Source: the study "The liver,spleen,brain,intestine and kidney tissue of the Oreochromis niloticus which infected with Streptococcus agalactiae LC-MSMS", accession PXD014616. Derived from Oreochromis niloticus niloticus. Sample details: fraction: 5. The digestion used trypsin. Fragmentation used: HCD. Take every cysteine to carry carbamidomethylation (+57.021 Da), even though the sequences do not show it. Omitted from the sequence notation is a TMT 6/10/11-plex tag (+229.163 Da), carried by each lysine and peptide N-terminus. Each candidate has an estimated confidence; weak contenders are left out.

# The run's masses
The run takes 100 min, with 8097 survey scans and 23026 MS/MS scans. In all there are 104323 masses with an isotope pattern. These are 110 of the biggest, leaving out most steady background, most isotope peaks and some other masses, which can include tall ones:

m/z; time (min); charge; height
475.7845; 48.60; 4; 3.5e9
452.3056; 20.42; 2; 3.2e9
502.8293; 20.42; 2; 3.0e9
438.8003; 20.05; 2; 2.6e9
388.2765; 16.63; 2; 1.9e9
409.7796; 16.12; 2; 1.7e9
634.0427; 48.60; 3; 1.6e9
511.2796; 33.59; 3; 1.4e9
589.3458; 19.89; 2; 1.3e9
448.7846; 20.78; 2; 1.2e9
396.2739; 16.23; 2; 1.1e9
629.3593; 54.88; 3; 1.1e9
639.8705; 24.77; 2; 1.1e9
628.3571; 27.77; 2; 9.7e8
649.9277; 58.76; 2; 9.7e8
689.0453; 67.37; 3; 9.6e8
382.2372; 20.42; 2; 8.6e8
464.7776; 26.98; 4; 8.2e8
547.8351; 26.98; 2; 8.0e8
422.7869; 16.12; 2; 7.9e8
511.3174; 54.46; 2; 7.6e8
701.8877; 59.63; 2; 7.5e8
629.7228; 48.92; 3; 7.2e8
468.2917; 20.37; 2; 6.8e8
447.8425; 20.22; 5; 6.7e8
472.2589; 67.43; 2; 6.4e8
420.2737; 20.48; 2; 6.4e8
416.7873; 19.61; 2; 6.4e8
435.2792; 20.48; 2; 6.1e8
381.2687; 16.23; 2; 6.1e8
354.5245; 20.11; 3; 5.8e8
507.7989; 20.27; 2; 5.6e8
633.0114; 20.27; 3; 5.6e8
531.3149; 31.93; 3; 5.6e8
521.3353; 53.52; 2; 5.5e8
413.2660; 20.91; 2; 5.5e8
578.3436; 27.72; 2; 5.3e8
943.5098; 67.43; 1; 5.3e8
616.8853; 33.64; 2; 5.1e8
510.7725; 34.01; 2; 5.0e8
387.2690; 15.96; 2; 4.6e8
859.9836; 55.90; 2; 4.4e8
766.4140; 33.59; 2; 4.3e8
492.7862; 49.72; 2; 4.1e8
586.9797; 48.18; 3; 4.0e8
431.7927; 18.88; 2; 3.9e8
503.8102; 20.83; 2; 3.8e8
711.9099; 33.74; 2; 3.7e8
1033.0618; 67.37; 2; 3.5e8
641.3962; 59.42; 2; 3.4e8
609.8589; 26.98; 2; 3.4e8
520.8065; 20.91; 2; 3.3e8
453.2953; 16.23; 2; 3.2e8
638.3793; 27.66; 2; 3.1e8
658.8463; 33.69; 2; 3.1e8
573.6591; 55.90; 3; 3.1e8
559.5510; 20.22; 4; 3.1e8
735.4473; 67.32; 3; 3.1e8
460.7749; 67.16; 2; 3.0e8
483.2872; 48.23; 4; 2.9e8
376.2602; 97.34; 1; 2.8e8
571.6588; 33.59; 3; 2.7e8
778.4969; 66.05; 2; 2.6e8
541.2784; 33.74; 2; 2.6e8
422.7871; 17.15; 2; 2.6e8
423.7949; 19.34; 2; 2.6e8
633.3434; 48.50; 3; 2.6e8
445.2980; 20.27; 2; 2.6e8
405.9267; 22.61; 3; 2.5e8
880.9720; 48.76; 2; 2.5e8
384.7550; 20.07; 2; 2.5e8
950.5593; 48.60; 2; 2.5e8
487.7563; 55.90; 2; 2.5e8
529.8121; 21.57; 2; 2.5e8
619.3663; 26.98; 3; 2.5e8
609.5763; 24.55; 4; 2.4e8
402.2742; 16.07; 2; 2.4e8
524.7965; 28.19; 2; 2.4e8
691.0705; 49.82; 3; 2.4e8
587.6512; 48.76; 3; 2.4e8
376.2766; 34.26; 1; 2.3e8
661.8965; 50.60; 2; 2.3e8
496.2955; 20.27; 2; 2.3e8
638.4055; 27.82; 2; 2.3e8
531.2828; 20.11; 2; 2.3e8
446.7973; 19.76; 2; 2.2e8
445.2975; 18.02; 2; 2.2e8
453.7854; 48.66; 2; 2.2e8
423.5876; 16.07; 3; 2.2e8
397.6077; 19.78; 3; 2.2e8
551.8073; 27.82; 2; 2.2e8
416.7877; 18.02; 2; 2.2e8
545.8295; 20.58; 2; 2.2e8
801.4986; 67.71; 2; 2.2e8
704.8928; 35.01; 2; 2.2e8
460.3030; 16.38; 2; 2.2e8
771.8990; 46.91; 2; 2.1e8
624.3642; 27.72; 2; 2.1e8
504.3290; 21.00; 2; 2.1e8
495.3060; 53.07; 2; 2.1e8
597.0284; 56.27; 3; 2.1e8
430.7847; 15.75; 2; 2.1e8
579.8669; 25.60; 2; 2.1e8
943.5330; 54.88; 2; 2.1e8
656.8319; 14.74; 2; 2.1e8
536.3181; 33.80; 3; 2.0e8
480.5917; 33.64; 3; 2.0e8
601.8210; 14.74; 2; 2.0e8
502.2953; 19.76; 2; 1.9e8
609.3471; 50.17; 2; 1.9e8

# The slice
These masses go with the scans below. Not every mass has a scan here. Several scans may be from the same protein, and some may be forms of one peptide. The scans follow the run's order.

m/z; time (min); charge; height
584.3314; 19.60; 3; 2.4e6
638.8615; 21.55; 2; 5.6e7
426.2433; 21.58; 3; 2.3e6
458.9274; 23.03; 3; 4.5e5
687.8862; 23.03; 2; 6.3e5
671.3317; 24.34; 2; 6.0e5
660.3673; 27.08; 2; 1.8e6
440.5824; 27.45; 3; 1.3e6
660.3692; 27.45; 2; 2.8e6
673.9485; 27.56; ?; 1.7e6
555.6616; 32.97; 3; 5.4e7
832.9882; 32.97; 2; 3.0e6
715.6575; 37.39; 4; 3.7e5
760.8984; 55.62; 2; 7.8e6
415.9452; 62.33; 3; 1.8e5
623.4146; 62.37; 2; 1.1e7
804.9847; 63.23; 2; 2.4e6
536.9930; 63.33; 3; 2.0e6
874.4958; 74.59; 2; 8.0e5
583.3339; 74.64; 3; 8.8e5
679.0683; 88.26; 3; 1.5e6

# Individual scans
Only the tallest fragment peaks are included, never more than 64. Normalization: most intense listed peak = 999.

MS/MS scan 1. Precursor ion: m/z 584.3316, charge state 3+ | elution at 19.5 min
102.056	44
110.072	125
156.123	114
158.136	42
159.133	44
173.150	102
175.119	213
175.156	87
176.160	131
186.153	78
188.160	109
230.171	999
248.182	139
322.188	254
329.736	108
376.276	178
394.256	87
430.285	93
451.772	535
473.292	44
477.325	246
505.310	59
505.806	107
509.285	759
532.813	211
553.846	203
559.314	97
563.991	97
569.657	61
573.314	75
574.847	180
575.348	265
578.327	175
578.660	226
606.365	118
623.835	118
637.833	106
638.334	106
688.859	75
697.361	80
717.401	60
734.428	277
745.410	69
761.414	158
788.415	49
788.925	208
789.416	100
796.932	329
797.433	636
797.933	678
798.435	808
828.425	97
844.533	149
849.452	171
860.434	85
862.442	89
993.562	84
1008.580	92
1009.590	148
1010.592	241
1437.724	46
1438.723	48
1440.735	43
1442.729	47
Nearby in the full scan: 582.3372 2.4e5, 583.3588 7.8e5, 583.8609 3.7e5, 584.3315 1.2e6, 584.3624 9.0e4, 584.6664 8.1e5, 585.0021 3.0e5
Ions assigned: 102.056 -> immonium E, 230.171 -> intact tag, 329.736 -> b2²⁺, 376.276 -> y1, 394.256 -> b3²⁺, 451.772 -> b4²⁺, 477.325 -> y2, 509.285 -> b5²⁺, 573.314 -> b6²⁺, 578.327 -> p-H2O³⁺, 578.660 -> p-NH3³⁺, 606.365 -> y3, 637.833 -> b7²⁺, 638.334 -> b7²⁺+i, 717.401 -> y4-NH3, 734.428 -> y4, 849.452 -> y5
Best candidate: AKEDDQETK
Probability: 0.99

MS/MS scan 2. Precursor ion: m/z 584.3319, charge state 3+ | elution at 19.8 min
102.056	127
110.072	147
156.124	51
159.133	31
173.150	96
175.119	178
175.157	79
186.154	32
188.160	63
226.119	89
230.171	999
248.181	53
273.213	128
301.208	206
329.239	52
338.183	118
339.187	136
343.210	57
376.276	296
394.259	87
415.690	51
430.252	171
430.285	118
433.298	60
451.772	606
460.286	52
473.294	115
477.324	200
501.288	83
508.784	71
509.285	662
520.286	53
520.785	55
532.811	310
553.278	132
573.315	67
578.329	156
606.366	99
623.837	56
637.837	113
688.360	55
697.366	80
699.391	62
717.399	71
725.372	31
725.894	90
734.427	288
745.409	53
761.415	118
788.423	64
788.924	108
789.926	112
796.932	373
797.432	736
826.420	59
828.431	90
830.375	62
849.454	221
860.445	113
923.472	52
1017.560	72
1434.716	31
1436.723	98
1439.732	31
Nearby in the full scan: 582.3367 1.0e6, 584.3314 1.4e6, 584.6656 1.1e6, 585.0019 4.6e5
Same precursor as scan 1 and at about the same time. The peaks in common include that scan's b5²⁺, b6²⁺, b7²⁺, y1, y2, y3, y4 and y5.
Ions assigned: 102.056 -> immonium E, 230.171 -> intact tag, 273.213 -> a1, 301.208 -> b1, 376.276 -> y1, 394.259 -> b3²⁺, 451.772 -> b4²⁺, 477.324 -> y2, 509.285 -> b5²⁺, 573.315 -> b6²⁺, 578.329 -> p-H2O³⁺, 606.366 -> y3, 637.837 -> b7²⁺, 688.360 -> b8²⁺, 717.399 -> y4-NH3, 725.894 -> y8²⁺, 734.427 -> y4, 849.454 -> y5, 1017.560 -> b5
Best candidate: AKEDDQETK
Probability: 0.95

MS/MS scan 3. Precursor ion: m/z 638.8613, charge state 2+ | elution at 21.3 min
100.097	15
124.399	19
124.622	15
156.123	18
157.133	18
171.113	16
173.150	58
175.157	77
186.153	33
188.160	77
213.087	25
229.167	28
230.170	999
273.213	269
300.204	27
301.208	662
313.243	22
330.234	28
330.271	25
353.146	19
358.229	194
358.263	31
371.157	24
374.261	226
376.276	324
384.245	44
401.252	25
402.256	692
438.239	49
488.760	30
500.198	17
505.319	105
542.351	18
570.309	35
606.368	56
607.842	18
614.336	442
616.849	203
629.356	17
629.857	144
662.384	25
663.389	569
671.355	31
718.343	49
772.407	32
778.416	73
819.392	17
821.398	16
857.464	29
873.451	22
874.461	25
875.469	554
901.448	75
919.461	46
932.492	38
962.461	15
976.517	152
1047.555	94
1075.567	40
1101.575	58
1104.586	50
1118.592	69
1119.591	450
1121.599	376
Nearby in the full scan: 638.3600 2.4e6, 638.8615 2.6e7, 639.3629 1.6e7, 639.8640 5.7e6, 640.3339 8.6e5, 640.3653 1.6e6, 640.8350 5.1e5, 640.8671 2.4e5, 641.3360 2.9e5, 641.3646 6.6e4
Ions assigned: 213.087 -> internal PD, 230.170 -> intact tag, 273.213 -> a1, 301.208 -> b1, 358.263 -> y1-H2O, 371.157 -> internal TPDG, 374.261 -> a2, 376.276 -> y1, 384.245 -> b2-H2O, 402.256 -> b2, 438.239 -> y6²⁺, 488.760 -> y7²⁺, 500.198 -> internal PDGTE, 505.319 -> y2, 606.368 -> y3, 614.336 -> b4, 629.857 -> p-H2O²⁺, 663.389 -> y4, 671.355 -> b5, 772.407 -> b6, 778.416 -> y5, 857.464 -> y6-H2O, 873.451 -> a7, 875.469 -> y6, 901.448 -> b7, 976.517 -> y7
Best candidate: ATPDGTEK
Probability: 0.99

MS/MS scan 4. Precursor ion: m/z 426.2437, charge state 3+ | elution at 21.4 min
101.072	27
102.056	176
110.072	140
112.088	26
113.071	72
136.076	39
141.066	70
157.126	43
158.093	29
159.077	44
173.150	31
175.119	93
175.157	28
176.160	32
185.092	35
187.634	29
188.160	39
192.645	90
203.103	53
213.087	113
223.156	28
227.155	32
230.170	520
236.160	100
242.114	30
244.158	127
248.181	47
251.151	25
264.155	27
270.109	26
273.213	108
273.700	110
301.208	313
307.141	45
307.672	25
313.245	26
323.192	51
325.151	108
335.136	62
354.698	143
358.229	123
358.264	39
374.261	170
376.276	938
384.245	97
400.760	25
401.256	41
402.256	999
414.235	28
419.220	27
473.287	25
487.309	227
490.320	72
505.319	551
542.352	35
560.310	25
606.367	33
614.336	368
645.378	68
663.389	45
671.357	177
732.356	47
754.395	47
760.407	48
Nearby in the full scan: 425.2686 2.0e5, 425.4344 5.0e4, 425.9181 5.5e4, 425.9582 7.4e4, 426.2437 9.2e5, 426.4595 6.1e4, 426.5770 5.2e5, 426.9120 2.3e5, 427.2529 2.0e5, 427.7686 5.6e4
The same neutral mass as scan 3, in a different charge state and at about the same time. The peaks in common include that scan's b1, b2, b4, b5, y1, y2, y3 and y4.
Ions assigned: 102.056 -> immonium E, 141.066 -> internal GT-H2O, 159.077 -> internal GT, 185.092 -> internal PD-CO, 213.087 -> internal PD, 230.170 -> intact tag, 244.158 -> y2-H2O²⁺, 270.109 -> internal PDG, 273.213 -> a1, 301.208 -> b1, 323.192 -> y4-H2O²⁺, 358.264 -> y1-H2O, 374.261 -> a2, 376.276 -> y1, 384.245 -> b2-H2O, 402.256 -> b2, 487.309 -> y2-H2O, 505.319 -> y2, 606.367 -> y3, 614.336 -> b4, 645.378 -> y4-H2O, 663.389 -> y4, 671.357 -> b5, 754.395 -> b6-H2O, 760.407 -> y5-H2O
Best candidate: ATPDGTEK
Probability: 0.99

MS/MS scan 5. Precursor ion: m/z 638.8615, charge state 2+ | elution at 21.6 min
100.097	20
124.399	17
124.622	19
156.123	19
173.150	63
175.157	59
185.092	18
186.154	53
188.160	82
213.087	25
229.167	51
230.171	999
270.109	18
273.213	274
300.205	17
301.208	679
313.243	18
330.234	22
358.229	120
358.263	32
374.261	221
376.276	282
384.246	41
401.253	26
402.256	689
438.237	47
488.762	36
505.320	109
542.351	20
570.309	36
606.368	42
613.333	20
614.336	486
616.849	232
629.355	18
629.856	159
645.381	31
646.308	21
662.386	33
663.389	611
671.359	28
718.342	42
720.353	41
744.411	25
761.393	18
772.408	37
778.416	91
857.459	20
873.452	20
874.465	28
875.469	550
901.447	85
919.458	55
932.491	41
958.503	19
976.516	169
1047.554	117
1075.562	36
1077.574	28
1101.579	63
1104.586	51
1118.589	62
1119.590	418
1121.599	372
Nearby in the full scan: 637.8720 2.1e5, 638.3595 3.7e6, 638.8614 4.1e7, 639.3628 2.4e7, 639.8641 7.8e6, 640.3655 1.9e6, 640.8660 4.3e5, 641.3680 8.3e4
Same precursor as scan 3 and at about the same time. The peaks in common include that scan's y2, y3, y4, y5, y6, y6²⁺, y7 and y7²⁺.
Ions assigned: 185.092 -> internal PD-CO, 213.087 -> internal PD, 230.171 -> intact tag, 270.109 -> internal PDG, 273.213 -> a1, 301.208 -> b1, 358.263 -> y1-H2O, 374.261 -> a2, 376.276 -> y1, 384.246 -> b2-H2O, 402.256 -> b2, 438.237 -> y6²⁺, 488.762 -> y7²⁺, 505.320 -> y2, 606.368 -> y3, 614.336 -> b4, 629.856 -> p-H2O²⁺, 645.381 -> y4-H2O, 663.389 -> y4, 671.359 -> b5, 744.411 -> a6, 761.393 -> y5-NH3, 772.408 -> b6, 778.416 -> y5, 857.459 -> y6-H2O, 873.452 -> a7, 875.469 -> y6, 901.447 -> b7, 958.503 -> y7-H2O, 976.516 -> y7
Best candidate: ATPDGTEK
Probability: 0.99

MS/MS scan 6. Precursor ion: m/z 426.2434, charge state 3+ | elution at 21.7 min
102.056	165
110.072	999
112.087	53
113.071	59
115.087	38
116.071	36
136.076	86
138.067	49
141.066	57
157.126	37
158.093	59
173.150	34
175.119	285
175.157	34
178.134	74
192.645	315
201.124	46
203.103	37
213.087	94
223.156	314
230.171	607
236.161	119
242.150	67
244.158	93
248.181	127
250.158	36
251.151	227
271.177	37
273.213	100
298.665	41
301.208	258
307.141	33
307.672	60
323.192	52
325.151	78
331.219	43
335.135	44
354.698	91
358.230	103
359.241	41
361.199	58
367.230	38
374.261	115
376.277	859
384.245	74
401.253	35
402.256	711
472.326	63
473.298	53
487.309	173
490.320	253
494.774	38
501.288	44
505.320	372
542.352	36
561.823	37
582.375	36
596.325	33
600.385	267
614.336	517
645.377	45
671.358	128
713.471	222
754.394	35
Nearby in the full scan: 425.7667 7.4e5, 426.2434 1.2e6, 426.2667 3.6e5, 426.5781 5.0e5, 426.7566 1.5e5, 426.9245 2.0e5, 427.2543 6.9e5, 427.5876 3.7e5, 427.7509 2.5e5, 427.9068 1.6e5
The same neutral mass as scan 5, in a different charge state and at about the same time. Shared peaks include scan 5's b1, b2, b4, b5, y1 and y2.
Ions assigned: 102.056 -> immonium E, 230.171 -> intact tag, 244.158 -> y2-H2O²⁺, 273.213 -> a1, 301.208 -> b1, 323.192 -> y4-H2O²⁺, 374.261 -> a2, 376.277 -> y1, 384.245 -> b2-H2O, 402.256 -> b2, 487.309 -> y2-H2O, 505.320 -> y2, 596.325 -> b4-H2O, 614.336 -> b4, 645.377 -> y4-H2O, 671.358 -> b5, 754.394 -> b6-H2O
Best candidate: ATPDGTEK
Probability: 0.99

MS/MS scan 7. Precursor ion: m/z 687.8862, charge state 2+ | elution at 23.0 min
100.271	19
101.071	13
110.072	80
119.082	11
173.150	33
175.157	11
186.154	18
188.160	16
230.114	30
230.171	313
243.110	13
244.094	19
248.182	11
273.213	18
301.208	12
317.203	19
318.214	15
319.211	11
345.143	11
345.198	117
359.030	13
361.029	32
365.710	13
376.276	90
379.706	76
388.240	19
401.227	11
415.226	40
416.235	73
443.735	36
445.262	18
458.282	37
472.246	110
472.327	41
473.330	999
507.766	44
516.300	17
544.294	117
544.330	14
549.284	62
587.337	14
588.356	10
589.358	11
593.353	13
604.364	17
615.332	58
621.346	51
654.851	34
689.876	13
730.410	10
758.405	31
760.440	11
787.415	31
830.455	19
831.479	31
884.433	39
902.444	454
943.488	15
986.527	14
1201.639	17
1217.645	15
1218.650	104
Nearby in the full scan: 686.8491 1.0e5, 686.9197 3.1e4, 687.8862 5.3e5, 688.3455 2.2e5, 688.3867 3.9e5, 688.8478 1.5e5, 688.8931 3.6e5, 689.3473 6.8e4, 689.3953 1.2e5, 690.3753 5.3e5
Ions assigned: 101.071 -> immonium Q, 230.171 -> intact tag, 317.203 -> a1, 345.198 -> b1, 376.276 -> y1, 388.240 -> a2, 416.235 -> b2, 473.330 -> y2, 516.300 -> a3, 544.294 -> b3, 587.337 -> a4, 588.356 -> y3, 615.332 -> b4, 760.440 -> y5, 787.415 -> b6, 831.479 -> y6, 884.433 -> b7-H2O, 902.444 -> b7
Best candidate: DAQAATDPK
Probability: 0.99

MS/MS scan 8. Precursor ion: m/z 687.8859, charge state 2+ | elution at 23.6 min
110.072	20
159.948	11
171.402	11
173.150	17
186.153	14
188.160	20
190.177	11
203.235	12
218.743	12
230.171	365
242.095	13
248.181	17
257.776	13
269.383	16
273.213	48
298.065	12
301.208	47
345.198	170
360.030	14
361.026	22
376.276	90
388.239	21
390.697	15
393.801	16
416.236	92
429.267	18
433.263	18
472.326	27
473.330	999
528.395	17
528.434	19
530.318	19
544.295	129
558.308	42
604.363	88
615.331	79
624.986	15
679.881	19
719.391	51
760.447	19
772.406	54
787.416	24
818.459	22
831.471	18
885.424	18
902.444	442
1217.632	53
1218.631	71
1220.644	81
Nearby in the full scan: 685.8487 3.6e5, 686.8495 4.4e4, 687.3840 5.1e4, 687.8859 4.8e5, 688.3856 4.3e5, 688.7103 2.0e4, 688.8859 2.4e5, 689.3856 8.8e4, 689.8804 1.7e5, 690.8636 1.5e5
The same precursor as scan 7. The peaks in common include that scan's b2, b3, b4, b6, b7, y1, y2 and y5.
Ions assigned: 230.171 -> intact tag, 345.198 -> b1, 376.276 -> y1, 388.239 -> a2, 416.236 -> b2, 473.330 -> y2, 544.295 -> b3, 615.331 -> b4, 760.447 -> y5, 787.416 -> b6, 885.424 -> b7-NH3, 902.444 -> b7
Best candidate: DAQAATDPK
Probability: 0.99

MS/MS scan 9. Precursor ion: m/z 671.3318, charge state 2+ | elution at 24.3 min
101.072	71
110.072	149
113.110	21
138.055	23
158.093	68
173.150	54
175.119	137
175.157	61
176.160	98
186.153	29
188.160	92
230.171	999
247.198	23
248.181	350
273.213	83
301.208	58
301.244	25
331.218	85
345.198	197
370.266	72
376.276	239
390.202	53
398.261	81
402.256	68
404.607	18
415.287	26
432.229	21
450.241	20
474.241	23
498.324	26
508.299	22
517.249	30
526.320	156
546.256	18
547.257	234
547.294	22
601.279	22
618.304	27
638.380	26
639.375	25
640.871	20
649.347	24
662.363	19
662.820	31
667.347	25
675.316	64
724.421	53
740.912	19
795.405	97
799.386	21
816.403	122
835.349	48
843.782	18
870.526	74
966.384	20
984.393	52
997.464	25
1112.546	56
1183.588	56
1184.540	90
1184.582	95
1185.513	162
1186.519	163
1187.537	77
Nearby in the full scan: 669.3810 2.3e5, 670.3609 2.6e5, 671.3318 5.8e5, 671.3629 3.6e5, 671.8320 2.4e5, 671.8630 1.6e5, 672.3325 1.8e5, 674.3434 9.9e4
Ions assigned: 101.072 -> immonium Q, 230.171 -> intact tag, 345.198 -> b1, 376.276 -> y1, 432.229 -> b2, 547.257 -> b3, 662.820 -> p-NH3²⁺, 667.347 -> y3, 675.316 -> b4, 795.405 -> y4, 835.349 -> b5, 966.384 -> b6, 997.464 -> y6
Best candidate: DSDQCMK
Probability: 0.98

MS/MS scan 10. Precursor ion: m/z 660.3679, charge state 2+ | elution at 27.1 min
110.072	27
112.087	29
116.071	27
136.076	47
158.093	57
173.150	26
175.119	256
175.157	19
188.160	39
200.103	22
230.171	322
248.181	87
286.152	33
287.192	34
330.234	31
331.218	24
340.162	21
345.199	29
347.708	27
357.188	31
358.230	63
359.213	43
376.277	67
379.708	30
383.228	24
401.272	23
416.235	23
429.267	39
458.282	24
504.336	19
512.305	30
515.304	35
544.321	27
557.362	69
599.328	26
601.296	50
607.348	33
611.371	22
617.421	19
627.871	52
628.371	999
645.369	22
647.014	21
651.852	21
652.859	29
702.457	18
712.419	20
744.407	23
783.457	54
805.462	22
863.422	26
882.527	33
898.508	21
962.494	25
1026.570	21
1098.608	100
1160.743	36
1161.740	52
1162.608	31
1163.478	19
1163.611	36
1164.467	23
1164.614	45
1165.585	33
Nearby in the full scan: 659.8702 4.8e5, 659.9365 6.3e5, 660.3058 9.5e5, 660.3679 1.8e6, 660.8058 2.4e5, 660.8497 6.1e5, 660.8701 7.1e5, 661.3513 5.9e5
Ions assigned: 112.087 -> immonium R-NH3, 158.093 -> y1-NH3, 175.119 -> y1, 230.171 -> intact tag, 286.152 -> y2-NH3, 287.192 -> b1, 330.234 -> a2, 357.188 -> y3-NH3, 358.230 -> b2, 401.272 -> a3, 429.267 -> b3, 512.305 -> b4-CH4SO, 544.321 -> y5, 611.371 -> b5-CH4SO, 628.371 -> p-CH4SO²⁺, 645.369 -> y6, 651.852 -> p-NH3²⁺, 712.419 -> b6-CH4SO, 783.457 -> b7-CH4SO, 882.527 -> b8-CH4SO, 898.508 -> y9-CH4SO
Best candidate: GAAM[Oxidation]VTAVAQR
Probability: 0.99

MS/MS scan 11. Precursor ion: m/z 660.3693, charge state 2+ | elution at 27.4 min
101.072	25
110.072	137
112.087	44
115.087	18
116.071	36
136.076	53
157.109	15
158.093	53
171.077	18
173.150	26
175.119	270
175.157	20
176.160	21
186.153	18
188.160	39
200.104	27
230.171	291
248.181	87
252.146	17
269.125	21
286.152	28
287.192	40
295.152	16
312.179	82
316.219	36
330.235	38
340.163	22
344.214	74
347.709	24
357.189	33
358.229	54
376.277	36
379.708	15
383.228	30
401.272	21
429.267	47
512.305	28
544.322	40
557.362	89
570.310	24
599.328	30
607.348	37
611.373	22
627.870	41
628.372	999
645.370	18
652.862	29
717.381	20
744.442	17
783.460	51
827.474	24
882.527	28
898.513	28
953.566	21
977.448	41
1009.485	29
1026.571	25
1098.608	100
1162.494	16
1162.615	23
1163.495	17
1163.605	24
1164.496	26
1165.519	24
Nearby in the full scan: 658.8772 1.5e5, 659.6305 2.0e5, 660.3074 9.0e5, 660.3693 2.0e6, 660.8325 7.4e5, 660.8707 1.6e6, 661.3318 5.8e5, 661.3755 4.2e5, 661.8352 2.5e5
Same precursor as scan 10 and at about the same time. Recurring here: scan 10's b1, b2, b3, y1, y5 and y6.
Ions assigned: 101.072 -> immonium Q, 112.087 -> immonium R-NH3, 157.109 -> y1-H2O, 158.093 -> y1-NH3, 175.119 -> y1, 230.171 -> intact tag, 286.152 -> y2-NH3, 287.192 -> b1, 330.235 -> a2, 357.189 -> y3-NH3, 358.229 -> b2, 401.272 -> a3, 429.267 -> b3, 512.305 -> b4-CH4SO, 544.322 -> y5, 611.373 -> b5-CH4SO, 628.372 -> p-CH4SO²⁺, 645.370 -> y6, 744.442 -> y7, 783.460 -> b7-CH4SO, 827.474 -> y8-CH4SO, 882.527 -> b8-CH4SO, 898.513 -> y9-CH4SO, 953.566 -> b9-CH4SO
Best candidate: GAAM[Oxidation]VTAVAQR
Probability: 0.99

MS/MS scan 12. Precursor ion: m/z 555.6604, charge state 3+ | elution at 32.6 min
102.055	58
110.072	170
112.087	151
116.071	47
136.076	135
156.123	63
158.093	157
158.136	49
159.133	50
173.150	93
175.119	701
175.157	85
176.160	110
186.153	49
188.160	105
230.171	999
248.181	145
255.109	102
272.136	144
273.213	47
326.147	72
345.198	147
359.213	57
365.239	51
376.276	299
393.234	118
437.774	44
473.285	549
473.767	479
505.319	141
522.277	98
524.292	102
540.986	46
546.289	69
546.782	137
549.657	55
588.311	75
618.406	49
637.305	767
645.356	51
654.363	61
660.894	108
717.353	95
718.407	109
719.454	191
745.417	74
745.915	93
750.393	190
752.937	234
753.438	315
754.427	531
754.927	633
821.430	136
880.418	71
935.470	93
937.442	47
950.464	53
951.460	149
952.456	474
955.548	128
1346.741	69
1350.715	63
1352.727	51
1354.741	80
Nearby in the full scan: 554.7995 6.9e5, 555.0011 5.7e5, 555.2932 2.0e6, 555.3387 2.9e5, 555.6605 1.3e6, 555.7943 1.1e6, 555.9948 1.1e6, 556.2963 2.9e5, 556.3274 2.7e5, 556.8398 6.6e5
Ions assigned: 102.055 -> immonium E, 230.171 -> intact tag, 345.198 -> b1, 376.276 -> y1, 473.767 -> b4²⁺, 505.319 -> y2, 524.292 -> b5²⁺, 549.657 -> p-H2O³⁺, 618.406 -> y3, 645.356 -> b7²⁺, 660.894 -> y7²⁺, 719.454 -> y4
Best candidate: DEKDTIEK
Probability: 0.90

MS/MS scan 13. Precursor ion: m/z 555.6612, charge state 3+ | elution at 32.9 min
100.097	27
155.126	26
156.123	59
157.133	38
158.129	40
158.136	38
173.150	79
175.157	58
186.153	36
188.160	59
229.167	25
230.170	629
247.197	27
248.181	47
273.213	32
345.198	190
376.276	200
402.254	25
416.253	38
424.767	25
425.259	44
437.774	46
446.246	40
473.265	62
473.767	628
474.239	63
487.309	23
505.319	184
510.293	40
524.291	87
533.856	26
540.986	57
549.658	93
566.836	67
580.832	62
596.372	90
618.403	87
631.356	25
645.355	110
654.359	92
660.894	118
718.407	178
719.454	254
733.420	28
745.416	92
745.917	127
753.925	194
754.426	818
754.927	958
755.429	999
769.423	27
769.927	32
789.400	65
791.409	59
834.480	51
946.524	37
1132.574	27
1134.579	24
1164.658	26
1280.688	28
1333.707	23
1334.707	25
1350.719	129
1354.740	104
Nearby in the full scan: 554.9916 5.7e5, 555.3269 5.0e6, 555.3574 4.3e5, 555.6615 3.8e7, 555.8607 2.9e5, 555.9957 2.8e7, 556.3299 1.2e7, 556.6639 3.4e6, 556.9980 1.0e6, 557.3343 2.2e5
The same precursor as scan 12 and at about the same time. Shared peaks include that scan's b4²⁺, b5²⁺, b7²⁺, y1, y2, y3, y4 and y7²⁺.
Ions assigned: 230.170 -> intact tag, 345.198 -> b1, 376.276 -> y1, 416.253 -> b3²⁺, 446.246 -> a2, 473.767 -> b4²⁺, 474.239 -> b2, 487.309 -> y2-H2O, 505.319 -> y2, 524.291 -> b5²⁺, 549.658 -> p-H2O³⁺, 580.832 -> b6²⁺, 596.372 -> y6²⁺, 618.403 -> y3, 645.355 -> b7²⁺, 660.894 -> y7²⁺, 719.454 -> y4, 834.480 -> y5, 946.524 -> b4
Best candidate: DEKDTIEK
Probability: 0.99

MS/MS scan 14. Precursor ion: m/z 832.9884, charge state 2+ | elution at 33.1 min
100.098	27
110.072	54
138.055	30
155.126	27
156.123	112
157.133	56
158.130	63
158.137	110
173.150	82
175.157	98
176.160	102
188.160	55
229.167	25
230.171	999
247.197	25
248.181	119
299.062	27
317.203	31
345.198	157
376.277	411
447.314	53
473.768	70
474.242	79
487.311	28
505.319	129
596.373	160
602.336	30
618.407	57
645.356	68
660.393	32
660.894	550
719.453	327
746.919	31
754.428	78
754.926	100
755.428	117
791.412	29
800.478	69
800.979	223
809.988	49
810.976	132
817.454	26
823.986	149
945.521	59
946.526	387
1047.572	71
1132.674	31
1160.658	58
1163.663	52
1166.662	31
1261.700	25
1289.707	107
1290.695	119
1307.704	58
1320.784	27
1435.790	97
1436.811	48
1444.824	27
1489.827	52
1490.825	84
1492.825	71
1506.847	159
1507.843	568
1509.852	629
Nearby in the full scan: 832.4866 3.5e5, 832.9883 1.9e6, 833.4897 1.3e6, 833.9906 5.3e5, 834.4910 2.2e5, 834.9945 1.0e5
Same neutral mass as scan 13, at another charge and at about the same time. The peaks in common include scan 13's b4²⁺, b7²⁺, y1, y2, y3, y4, y6²⁺ and y7²⁺.
Ions assigned: 230.171 -> intact tag, 317.203 -> a1, 345.198 -> b1, 376.277 -> y1, 473.768 -> b4²⁺, 474.242 -> b2, 487.311 -> y2-H2O, 505.319 -> y2, 596.373 -> y6²⁺, 602.336 -> internal EKD, 618.407 -> y3, 645.356 -> b7²⁺, 660.894 -> y7²⁺, 719.453 -> y4, 817.454 -> y5-NH3, 823.986 -> p-H2O²⁺, 946.526 -> b4, 1047.572 -> b5, 1160.658 -> b6, 1261.700 -> a7, 1289.707 -> b7, 1320.784 -> y7
Best candidate: DEKDTIEK
Probability: 0.99

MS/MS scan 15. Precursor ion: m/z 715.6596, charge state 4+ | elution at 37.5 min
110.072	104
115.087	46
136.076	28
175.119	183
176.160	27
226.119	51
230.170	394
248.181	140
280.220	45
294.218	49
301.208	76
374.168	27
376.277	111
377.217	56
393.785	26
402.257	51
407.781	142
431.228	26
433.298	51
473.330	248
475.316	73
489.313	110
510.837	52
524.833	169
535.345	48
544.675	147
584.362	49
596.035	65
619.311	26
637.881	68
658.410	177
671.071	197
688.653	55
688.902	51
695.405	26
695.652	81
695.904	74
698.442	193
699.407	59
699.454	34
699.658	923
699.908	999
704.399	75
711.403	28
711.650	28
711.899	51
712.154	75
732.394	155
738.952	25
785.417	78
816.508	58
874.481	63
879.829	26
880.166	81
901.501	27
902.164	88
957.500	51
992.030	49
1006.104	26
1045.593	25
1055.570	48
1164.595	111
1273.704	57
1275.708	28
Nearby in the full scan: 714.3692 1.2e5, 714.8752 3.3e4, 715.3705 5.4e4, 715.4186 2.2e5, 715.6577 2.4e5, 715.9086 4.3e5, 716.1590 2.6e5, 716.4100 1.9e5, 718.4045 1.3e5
Ions assigned: 136.076 -> immonium Y, 175.119 -> y1, 230.170 -> intact tag, 294.218 -> b1²⁺, 377.217 -> y3, 407.781 -> b3²⁺, 489.313 -> b4²⁺, 524.833 -> b5²⁺, 544.675 -> b8³⁺, 596.035 -> b10³⁺, 637.881 -> b7²⁺, 671.071 -> b12³⁺, 699.658 -> p-CH4SO⁴⁺, 699.908 -> p-CH4SO⁴⁺+i, 711.403 -> p-NH3⁴⁺, 711.650 -> p-NH3⁴⁺+i, 711.899 -> p-NH3⁴⁺+2i, 712.154 -> p-NH3⁴⁺+3i, 785.417 -> y7-CH4SO, 816.508 -> b8²⁺, 1006.104 -> b12²⁺, 1164.595 -> y11-CH4SO
Best candidate: KVQYAPEKPGPQPM[Oxidation]VETTR
Probability: 0.99

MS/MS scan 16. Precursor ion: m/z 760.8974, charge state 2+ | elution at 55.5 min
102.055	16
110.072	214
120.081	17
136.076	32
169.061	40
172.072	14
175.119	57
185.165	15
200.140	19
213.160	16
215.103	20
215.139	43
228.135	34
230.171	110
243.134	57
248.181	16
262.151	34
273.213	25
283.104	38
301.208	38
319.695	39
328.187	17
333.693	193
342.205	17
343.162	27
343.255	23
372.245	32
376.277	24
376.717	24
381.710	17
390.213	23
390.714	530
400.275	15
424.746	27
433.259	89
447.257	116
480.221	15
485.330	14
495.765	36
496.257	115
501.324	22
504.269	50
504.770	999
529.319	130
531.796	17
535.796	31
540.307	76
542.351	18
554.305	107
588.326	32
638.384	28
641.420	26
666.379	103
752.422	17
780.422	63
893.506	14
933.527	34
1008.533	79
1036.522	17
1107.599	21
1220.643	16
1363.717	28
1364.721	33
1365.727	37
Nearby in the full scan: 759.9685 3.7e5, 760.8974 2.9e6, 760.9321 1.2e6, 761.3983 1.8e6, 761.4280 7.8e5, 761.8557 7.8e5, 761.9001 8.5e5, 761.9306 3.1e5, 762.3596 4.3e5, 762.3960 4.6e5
Ions assigned: nothing assigned
Best candidate: not identified

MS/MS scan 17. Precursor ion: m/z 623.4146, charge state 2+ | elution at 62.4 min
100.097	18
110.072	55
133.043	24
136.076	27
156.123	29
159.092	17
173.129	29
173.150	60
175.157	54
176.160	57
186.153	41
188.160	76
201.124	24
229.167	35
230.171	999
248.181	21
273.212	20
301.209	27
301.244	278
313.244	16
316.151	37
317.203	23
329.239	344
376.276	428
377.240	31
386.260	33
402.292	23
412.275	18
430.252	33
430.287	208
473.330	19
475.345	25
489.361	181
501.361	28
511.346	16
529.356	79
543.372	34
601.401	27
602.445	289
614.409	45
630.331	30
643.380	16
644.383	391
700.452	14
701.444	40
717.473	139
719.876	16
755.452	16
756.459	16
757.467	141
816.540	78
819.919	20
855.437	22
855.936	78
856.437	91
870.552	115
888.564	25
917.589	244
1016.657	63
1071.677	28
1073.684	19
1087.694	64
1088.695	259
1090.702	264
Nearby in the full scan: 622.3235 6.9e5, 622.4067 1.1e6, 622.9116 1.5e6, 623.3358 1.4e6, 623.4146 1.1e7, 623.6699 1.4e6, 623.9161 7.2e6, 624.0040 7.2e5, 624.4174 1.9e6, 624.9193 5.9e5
Ions assigned: 173.129 -> internal TV-CO, 201.124 -> internal TV, 230.171 -> intact tag, 301.244 -> a1, 316.151 -> internal TVD, 329.239 -> b1, 376.276 -> y1, 402.292 -> a2, 412.275 -> b2-H2O, 430.287 -> b2, 489.361 -> y2, 501.361 -> a3, 511.346 -> b3-H2O, 529.356 -> b3, 602.445 -> y3, 614.409 -> p-H2O²⁺, 644.383 -> b4, 700.452 -> y4-NH3, 717.473 -> y4, 757.467 -> b5, 816.540 -> y5, 870.552 -> b6, 917.589 -> y6
Best candidate: VTVDLLK
Probability: 0.95

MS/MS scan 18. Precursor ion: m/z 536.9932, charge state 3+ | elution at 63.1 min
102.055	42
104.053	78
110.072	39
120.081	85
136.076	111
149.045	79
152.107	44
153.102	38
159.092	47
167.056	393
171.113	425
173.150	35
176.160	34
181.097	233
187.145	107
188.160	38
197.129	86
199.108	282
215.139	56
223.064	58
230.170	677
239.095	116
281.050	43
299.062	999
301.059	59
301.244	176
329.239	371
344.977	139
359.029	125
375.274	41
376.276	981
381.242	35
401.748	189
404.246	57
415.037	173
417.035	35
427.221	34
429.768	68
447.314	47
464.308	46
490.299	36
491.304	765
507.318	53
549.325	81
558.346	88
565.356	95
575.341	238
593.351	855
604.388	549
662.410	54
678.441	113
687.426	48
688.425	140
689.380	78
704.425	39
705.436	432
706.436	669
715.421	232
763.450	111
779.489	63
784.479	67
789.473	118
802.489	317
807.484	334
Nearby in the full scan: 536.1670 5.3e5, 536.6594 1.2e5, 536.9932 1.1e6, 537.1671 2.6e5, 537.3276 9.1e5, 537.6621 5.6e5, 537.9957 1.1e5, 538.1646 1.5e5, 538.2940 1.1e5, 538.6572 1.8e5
Ions assigned: 136.076 -> immonium Y, 171.113 -> internal TP-CO, 181.097 -> internal TP-H2O, 187.145 -> internal TL-CO, 197.129 -> internal TL-H2O, 199.108 -> internal TP, 215.139 -> internal TL, 230.170 -> intact tag, 301.244 -> a1, 329.239 -> b1, 376.276 -> y1, 401.748 -> y5²⁺, 427.221 -> internal PTLD, 464.308 -> a2, 491.304 -> y2, 565.356 -> a3, 575.341 -> b3-H2O, 593.351 -> b3, 604.388 -> y3, 678.441 -> a4, 687.426 -> y4-H2O, 688.425 -> b4-H2O, 705.436 -> y4, 706.436 -> b4, 779.489 -> a5, 784.479 -> y5-H2O, 789.473 -> b5-H2O, 802.489 -> y5, 807.484 -> b5
Best candidate: VYTLTPTLDK
Probability: 0.99

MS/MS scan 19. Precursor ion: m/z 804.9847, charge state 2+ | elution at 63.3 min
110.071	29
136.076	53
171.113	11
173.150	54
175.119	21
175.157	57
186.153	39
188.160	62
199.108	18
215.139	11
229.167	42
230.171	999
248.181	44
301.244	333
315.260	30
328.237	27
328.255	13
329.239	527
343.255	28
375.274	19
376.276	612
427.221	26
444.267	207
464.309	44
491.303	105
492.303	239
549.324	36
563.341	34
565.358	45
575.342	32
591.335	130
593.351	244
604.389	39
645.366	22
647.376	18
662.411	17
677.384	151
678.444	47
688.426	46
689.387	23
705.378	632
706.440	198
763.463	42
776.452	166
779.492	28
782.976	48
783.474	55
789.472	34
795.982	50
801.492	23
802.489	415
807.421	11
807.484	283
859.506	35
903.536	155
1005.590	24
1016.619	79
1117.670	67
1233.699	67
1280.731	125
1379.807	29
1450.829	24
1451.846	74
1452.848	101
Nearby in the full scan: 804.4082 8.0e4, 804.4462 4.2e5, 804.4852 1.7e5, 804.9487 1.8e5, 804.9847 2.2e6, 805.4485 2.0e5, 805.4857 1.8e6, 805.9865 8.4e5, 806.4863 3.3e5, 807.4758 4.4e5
Same neutral mass as scan 18, in a different charge state and at about the same time. Shared peaks include that scan's b1, b3, b4, b5, y1, y2, y3 and y5.
Ions assigned: 136.076 -> immonium Y, 171.113 -> internal TP-CO, 199.108 -> internal TP, 215.139 -> internal TL, 230.171 -> intact tag, 301.244 -> a1, 329.239 -> b1, 376.276 -> y1, 427.221 -> internal PTLD, 464.309 -> a2, 491.303 -> y2, 492.303 -> b2, 565.358 -> a3, 575.342 -> b3-H2O, 593.351 -> b3, 604.389 -> y3, 678.444 -> a4, 688.426 -> b4-H2O, 706.440 -> b4, 779.492 -> a5, 789.472 -> b5-H2O, 795.982 -> p-H2O²⁺, 802.489 -> y5, 807.484 -> b5, 903.536 -> y6, 1005.590 -> b7, 1016.619 -> y7, 1117.670 -> y8, 1233.699 -> b9, 1280.731 -> y9
Best candidate: VYTLTPTLDK
Probability: 0.99

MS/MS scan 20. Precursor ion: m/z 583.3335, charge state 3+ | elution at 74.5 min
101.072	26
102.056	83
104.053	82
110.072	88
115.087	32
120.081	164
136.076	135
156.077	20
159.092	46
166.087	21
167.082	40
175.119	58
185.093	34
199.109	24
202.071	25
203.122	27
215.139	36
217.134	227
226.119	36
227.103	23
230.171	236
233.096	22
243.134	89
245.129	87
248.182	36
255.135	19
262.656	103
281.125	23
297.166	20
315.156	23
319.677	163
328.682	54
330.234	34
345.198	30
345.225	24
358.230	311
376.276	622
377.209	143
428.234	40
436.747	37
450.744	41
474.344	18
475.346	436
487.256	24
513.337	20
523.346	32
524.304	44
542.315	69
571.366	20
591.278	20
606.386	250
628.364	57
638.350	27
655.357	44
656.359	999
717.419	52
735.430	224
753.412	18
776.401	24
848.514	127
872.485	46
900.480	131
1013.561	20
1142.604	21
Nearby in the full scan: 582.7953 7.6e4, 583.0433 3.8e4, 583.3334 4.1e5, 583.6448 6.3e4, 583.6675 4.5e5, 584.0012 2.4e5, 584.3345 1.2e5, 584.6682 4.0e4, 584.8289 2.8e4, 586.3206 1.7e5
Ions assigned: 101.072 -> immonium Q, 102.056 -> immonium E, 104.053 -> immonium M, 120.081 -> immonium F, 167.082 -> internal PS-H2O, 185.093 -> internal PS, 215.139 -> internal LE-CO, 217.134 -> internal PF-CO, 230.171 -> intact tag, 243.134 -> internal LE, 245.129 -> internal PF, 330.234 -> a1, 358.230 -> b1, 376.276 -> y1, 475.346 -> y2, 487.256 -> internal PFLE, 524.304 -> b3-H2O, 542.315 -> b3, 606.386 -> y3, 628.364 -> a4, 638.350 -> b4-H2O, 656.359 -> b4, 717.419 -> y4-H2O, 735.430 -> y4, 753.412 -> b5, 848.514 -> y5, 872.485 -> a6, 900.480 -> b6, 1013.561 -> b7, 1142.604 -> b8
Best candidate: QPSNPFLEMVK
Probability: 0.99

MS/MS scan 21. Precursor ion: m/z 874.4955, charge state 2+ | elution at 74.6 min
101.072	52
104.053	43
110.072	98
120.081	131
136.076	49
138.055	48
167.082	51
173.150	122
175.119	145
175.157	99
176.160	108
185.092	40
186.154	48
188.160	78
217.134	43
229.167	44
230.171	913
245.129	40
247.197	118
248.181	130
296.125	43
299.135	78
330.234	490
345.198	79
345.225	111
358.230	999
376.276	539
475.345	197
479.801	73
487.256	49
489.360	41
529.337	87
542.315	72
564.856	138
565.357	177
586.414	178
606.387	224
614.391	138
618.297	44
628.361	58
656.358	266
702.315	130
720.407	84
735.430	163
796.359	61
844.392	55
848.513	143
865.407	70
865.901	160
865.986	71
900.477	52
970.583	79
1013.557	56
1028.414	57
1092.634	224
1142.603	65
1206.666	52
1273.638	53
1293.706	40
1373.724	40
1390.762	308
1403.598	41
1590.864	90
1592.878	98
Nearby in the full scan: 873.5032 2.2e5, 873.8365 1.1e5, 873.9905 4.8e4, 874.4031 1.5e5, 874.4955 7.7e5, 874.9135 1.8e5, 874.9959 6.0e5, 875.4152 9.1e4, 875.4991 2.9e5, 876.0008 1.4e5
Same neutral mass as scan 20, at another charge and at about the same time. Recurring here: scan 20's b6, b7, b8, y1, y2, y3, y4 and y5.
Ions assigned: 101.072 -> immonium Q, 104.053 -> immonium M, 120.081 -> immonium F, 167.082 -> internal PS-H2O, 185.092 -> internal PS, 217.134 -> internal PF-CO, 230.171 -> intact tag, 245.129 -> internal PF, 299.135 -> internal PSN, 330.234 -> a1, 358.230 -> b1, 376.276 -> y1, 475.345 -> y2, 487.256 -> internal PFLE, 542.315 -> b3, 606.387 -> y3, 618.297 -> internal PFLEM, 628.361 -> a4, 656.358 -> b4, 735.430 -> y4, 848.513 -> y5, 865.986 -> p-NH3²⁺, 900.477 -> b6, 1013.557 -> b7, 1092.634 -> y7, 1142.603 -> b8, 1206.666 -> y8, 1273.638 -> b9, 1293.706 -> y9, 1373.724 -> y10-NH3, 1390.762 -> y10
Best candidate: QPSNPFLEMVK
Probability: 0.99

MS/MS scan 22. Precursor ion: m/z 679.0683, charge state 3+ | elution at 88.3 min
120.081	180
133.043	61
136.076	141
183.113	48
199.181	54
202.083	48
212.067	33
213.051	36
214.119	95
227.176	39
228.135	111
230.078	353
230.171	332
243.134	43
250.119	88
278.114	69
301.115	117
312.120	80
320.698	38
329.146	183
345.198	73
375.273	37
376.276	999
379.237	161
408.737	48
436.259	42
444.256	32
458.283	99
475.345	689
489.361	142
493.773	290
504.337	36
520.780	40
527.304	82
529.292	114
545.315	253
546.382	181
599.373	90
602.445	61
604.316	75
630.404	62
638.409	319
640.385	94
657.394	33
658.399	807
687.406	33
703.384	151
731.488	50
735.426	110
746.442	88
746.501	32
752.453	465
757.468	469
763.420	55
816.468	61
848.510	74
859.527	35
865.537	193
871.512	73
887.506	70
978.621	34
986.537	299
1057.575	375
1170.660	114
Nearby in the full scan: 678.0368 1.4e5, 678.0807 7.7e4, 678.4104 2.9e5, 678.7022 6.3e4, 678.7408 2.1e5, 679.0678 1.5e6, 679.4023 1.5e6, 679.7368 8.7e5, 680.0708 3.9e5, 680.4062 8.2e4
Ions assigned: 136.076 -> immonium Y, 199.181 -> internal LL-CO, 202.083 -> internal ND-CO, 214.119 -> internal VN, 227.176 -> internal LL, 228.135 -> internal LN, 230.078 -> internal ND, 230.171 -> intact tag, 250.119 -> internal NY-CO, 278.114 -> internal NY, 301.115 -> internal NDA, 329.146 -> internal VND, 345.198 -> b1, 376.276 -> y1, 458.283 -> b2, 475.345 -> y2, 527.304 -> b3-H2O, 545.315 -> b3, 630.404 -> a4, 638.409 -> y3, 640.385 -> b4-H2O, 658.399 -> b4, 735.426 -> y4-NH3, 752.453 -> y4, 757.468 -> b5, 848.510 -> y5-NH3, 865.537 -> y5, 871.512 -> b6, 978.621 -> y6, 986.537 -> b7, 1057.575 -> b8, 1170.660 -> b9
Best candidate: DLSLVNDALLNYVK
Probability: 0.99

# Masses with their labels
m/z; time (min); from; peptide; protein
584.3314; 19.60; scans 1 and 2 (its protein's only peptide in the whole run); AKEDDQETK; PPME1 (rests on one peptide)
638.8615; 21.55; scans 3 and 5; ATPDGTEK; Phosphotransferase (I3KL21)
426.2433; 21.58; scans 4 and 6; ATPDGTEK; Phosphotransferase (I3KL21)
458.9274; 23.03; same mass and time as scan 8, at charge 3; DAQAATDPK; PDS5B
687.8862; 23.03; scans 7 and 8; DAQAATDPK; PDS5B
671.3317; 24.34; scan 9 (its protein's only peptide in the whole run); DSDQCMK; Hemicentin-1 (A0A669EQ40) (rests on one peptide)
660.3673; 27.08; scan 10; GAAM[Oxidation]VTAVAQR; Phosphotransferase (I3KL21)
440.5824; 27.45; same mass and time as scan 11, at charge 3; GAAM[Oxidation]VTAVAQR; Phosphotransferase (I3KL21)
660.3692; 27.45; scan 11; GAAM[Oxidation]VTAVAQR; Phosphotransferase (I3KL21)
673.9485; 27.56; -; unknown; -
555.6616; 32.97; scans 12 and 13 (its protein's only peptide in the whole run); DEKDTIEK; RAC2 (rests on one peptide)
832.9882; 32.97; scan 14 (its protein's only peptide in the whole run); DEKDTIEK; RAC2 (rests on one peptide)
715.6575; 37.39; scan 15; KVQYAPEKPGPQPM[Oxidation]VETTR; ARRB2
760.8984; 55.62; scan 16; unknown; -
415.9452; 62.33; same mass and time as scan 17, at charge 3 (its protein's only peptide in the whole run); VTVDLLK; dnah9 (rests on one peptide)
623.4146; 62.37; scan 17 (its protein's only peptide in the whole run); VTVDLLK; dnah9 (rests on one peptide)
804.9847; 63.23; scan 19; VYTLTPTLDK; ARRB2
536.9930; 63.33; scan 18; VYTLTPTLDK; ARRB2
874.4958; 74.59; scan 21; QPSNPFLEMVK; PDS5B
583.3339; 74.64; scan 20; QPSNPFLEMVK; PDS5B
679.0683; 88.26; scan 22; DLSLVNDALLNYVK; PDS5B

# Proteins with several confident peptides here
- Scans 3, 4, 5, 6, 10 and 11: 2 peptides of Phosphotransferase (LOC100690676, I3KL21). These scans cover residues 65-72 and 418-428 of its 446 residues.
- Scans 7, 8, 20, 21 and 22: 3 peptides of PDS5 cohesin associated factor B (PDS5B, I3K476). These scans cover residues 381-394, 592-602 and 1052-1060 of its 1409 residues.
- Scans 15, 18 and 19: 2 peptides of Arrestin, beta 2a (ARRB2, A0A669E2J7). These scans cover residues 171-189 and 272-281 of its 418 residues.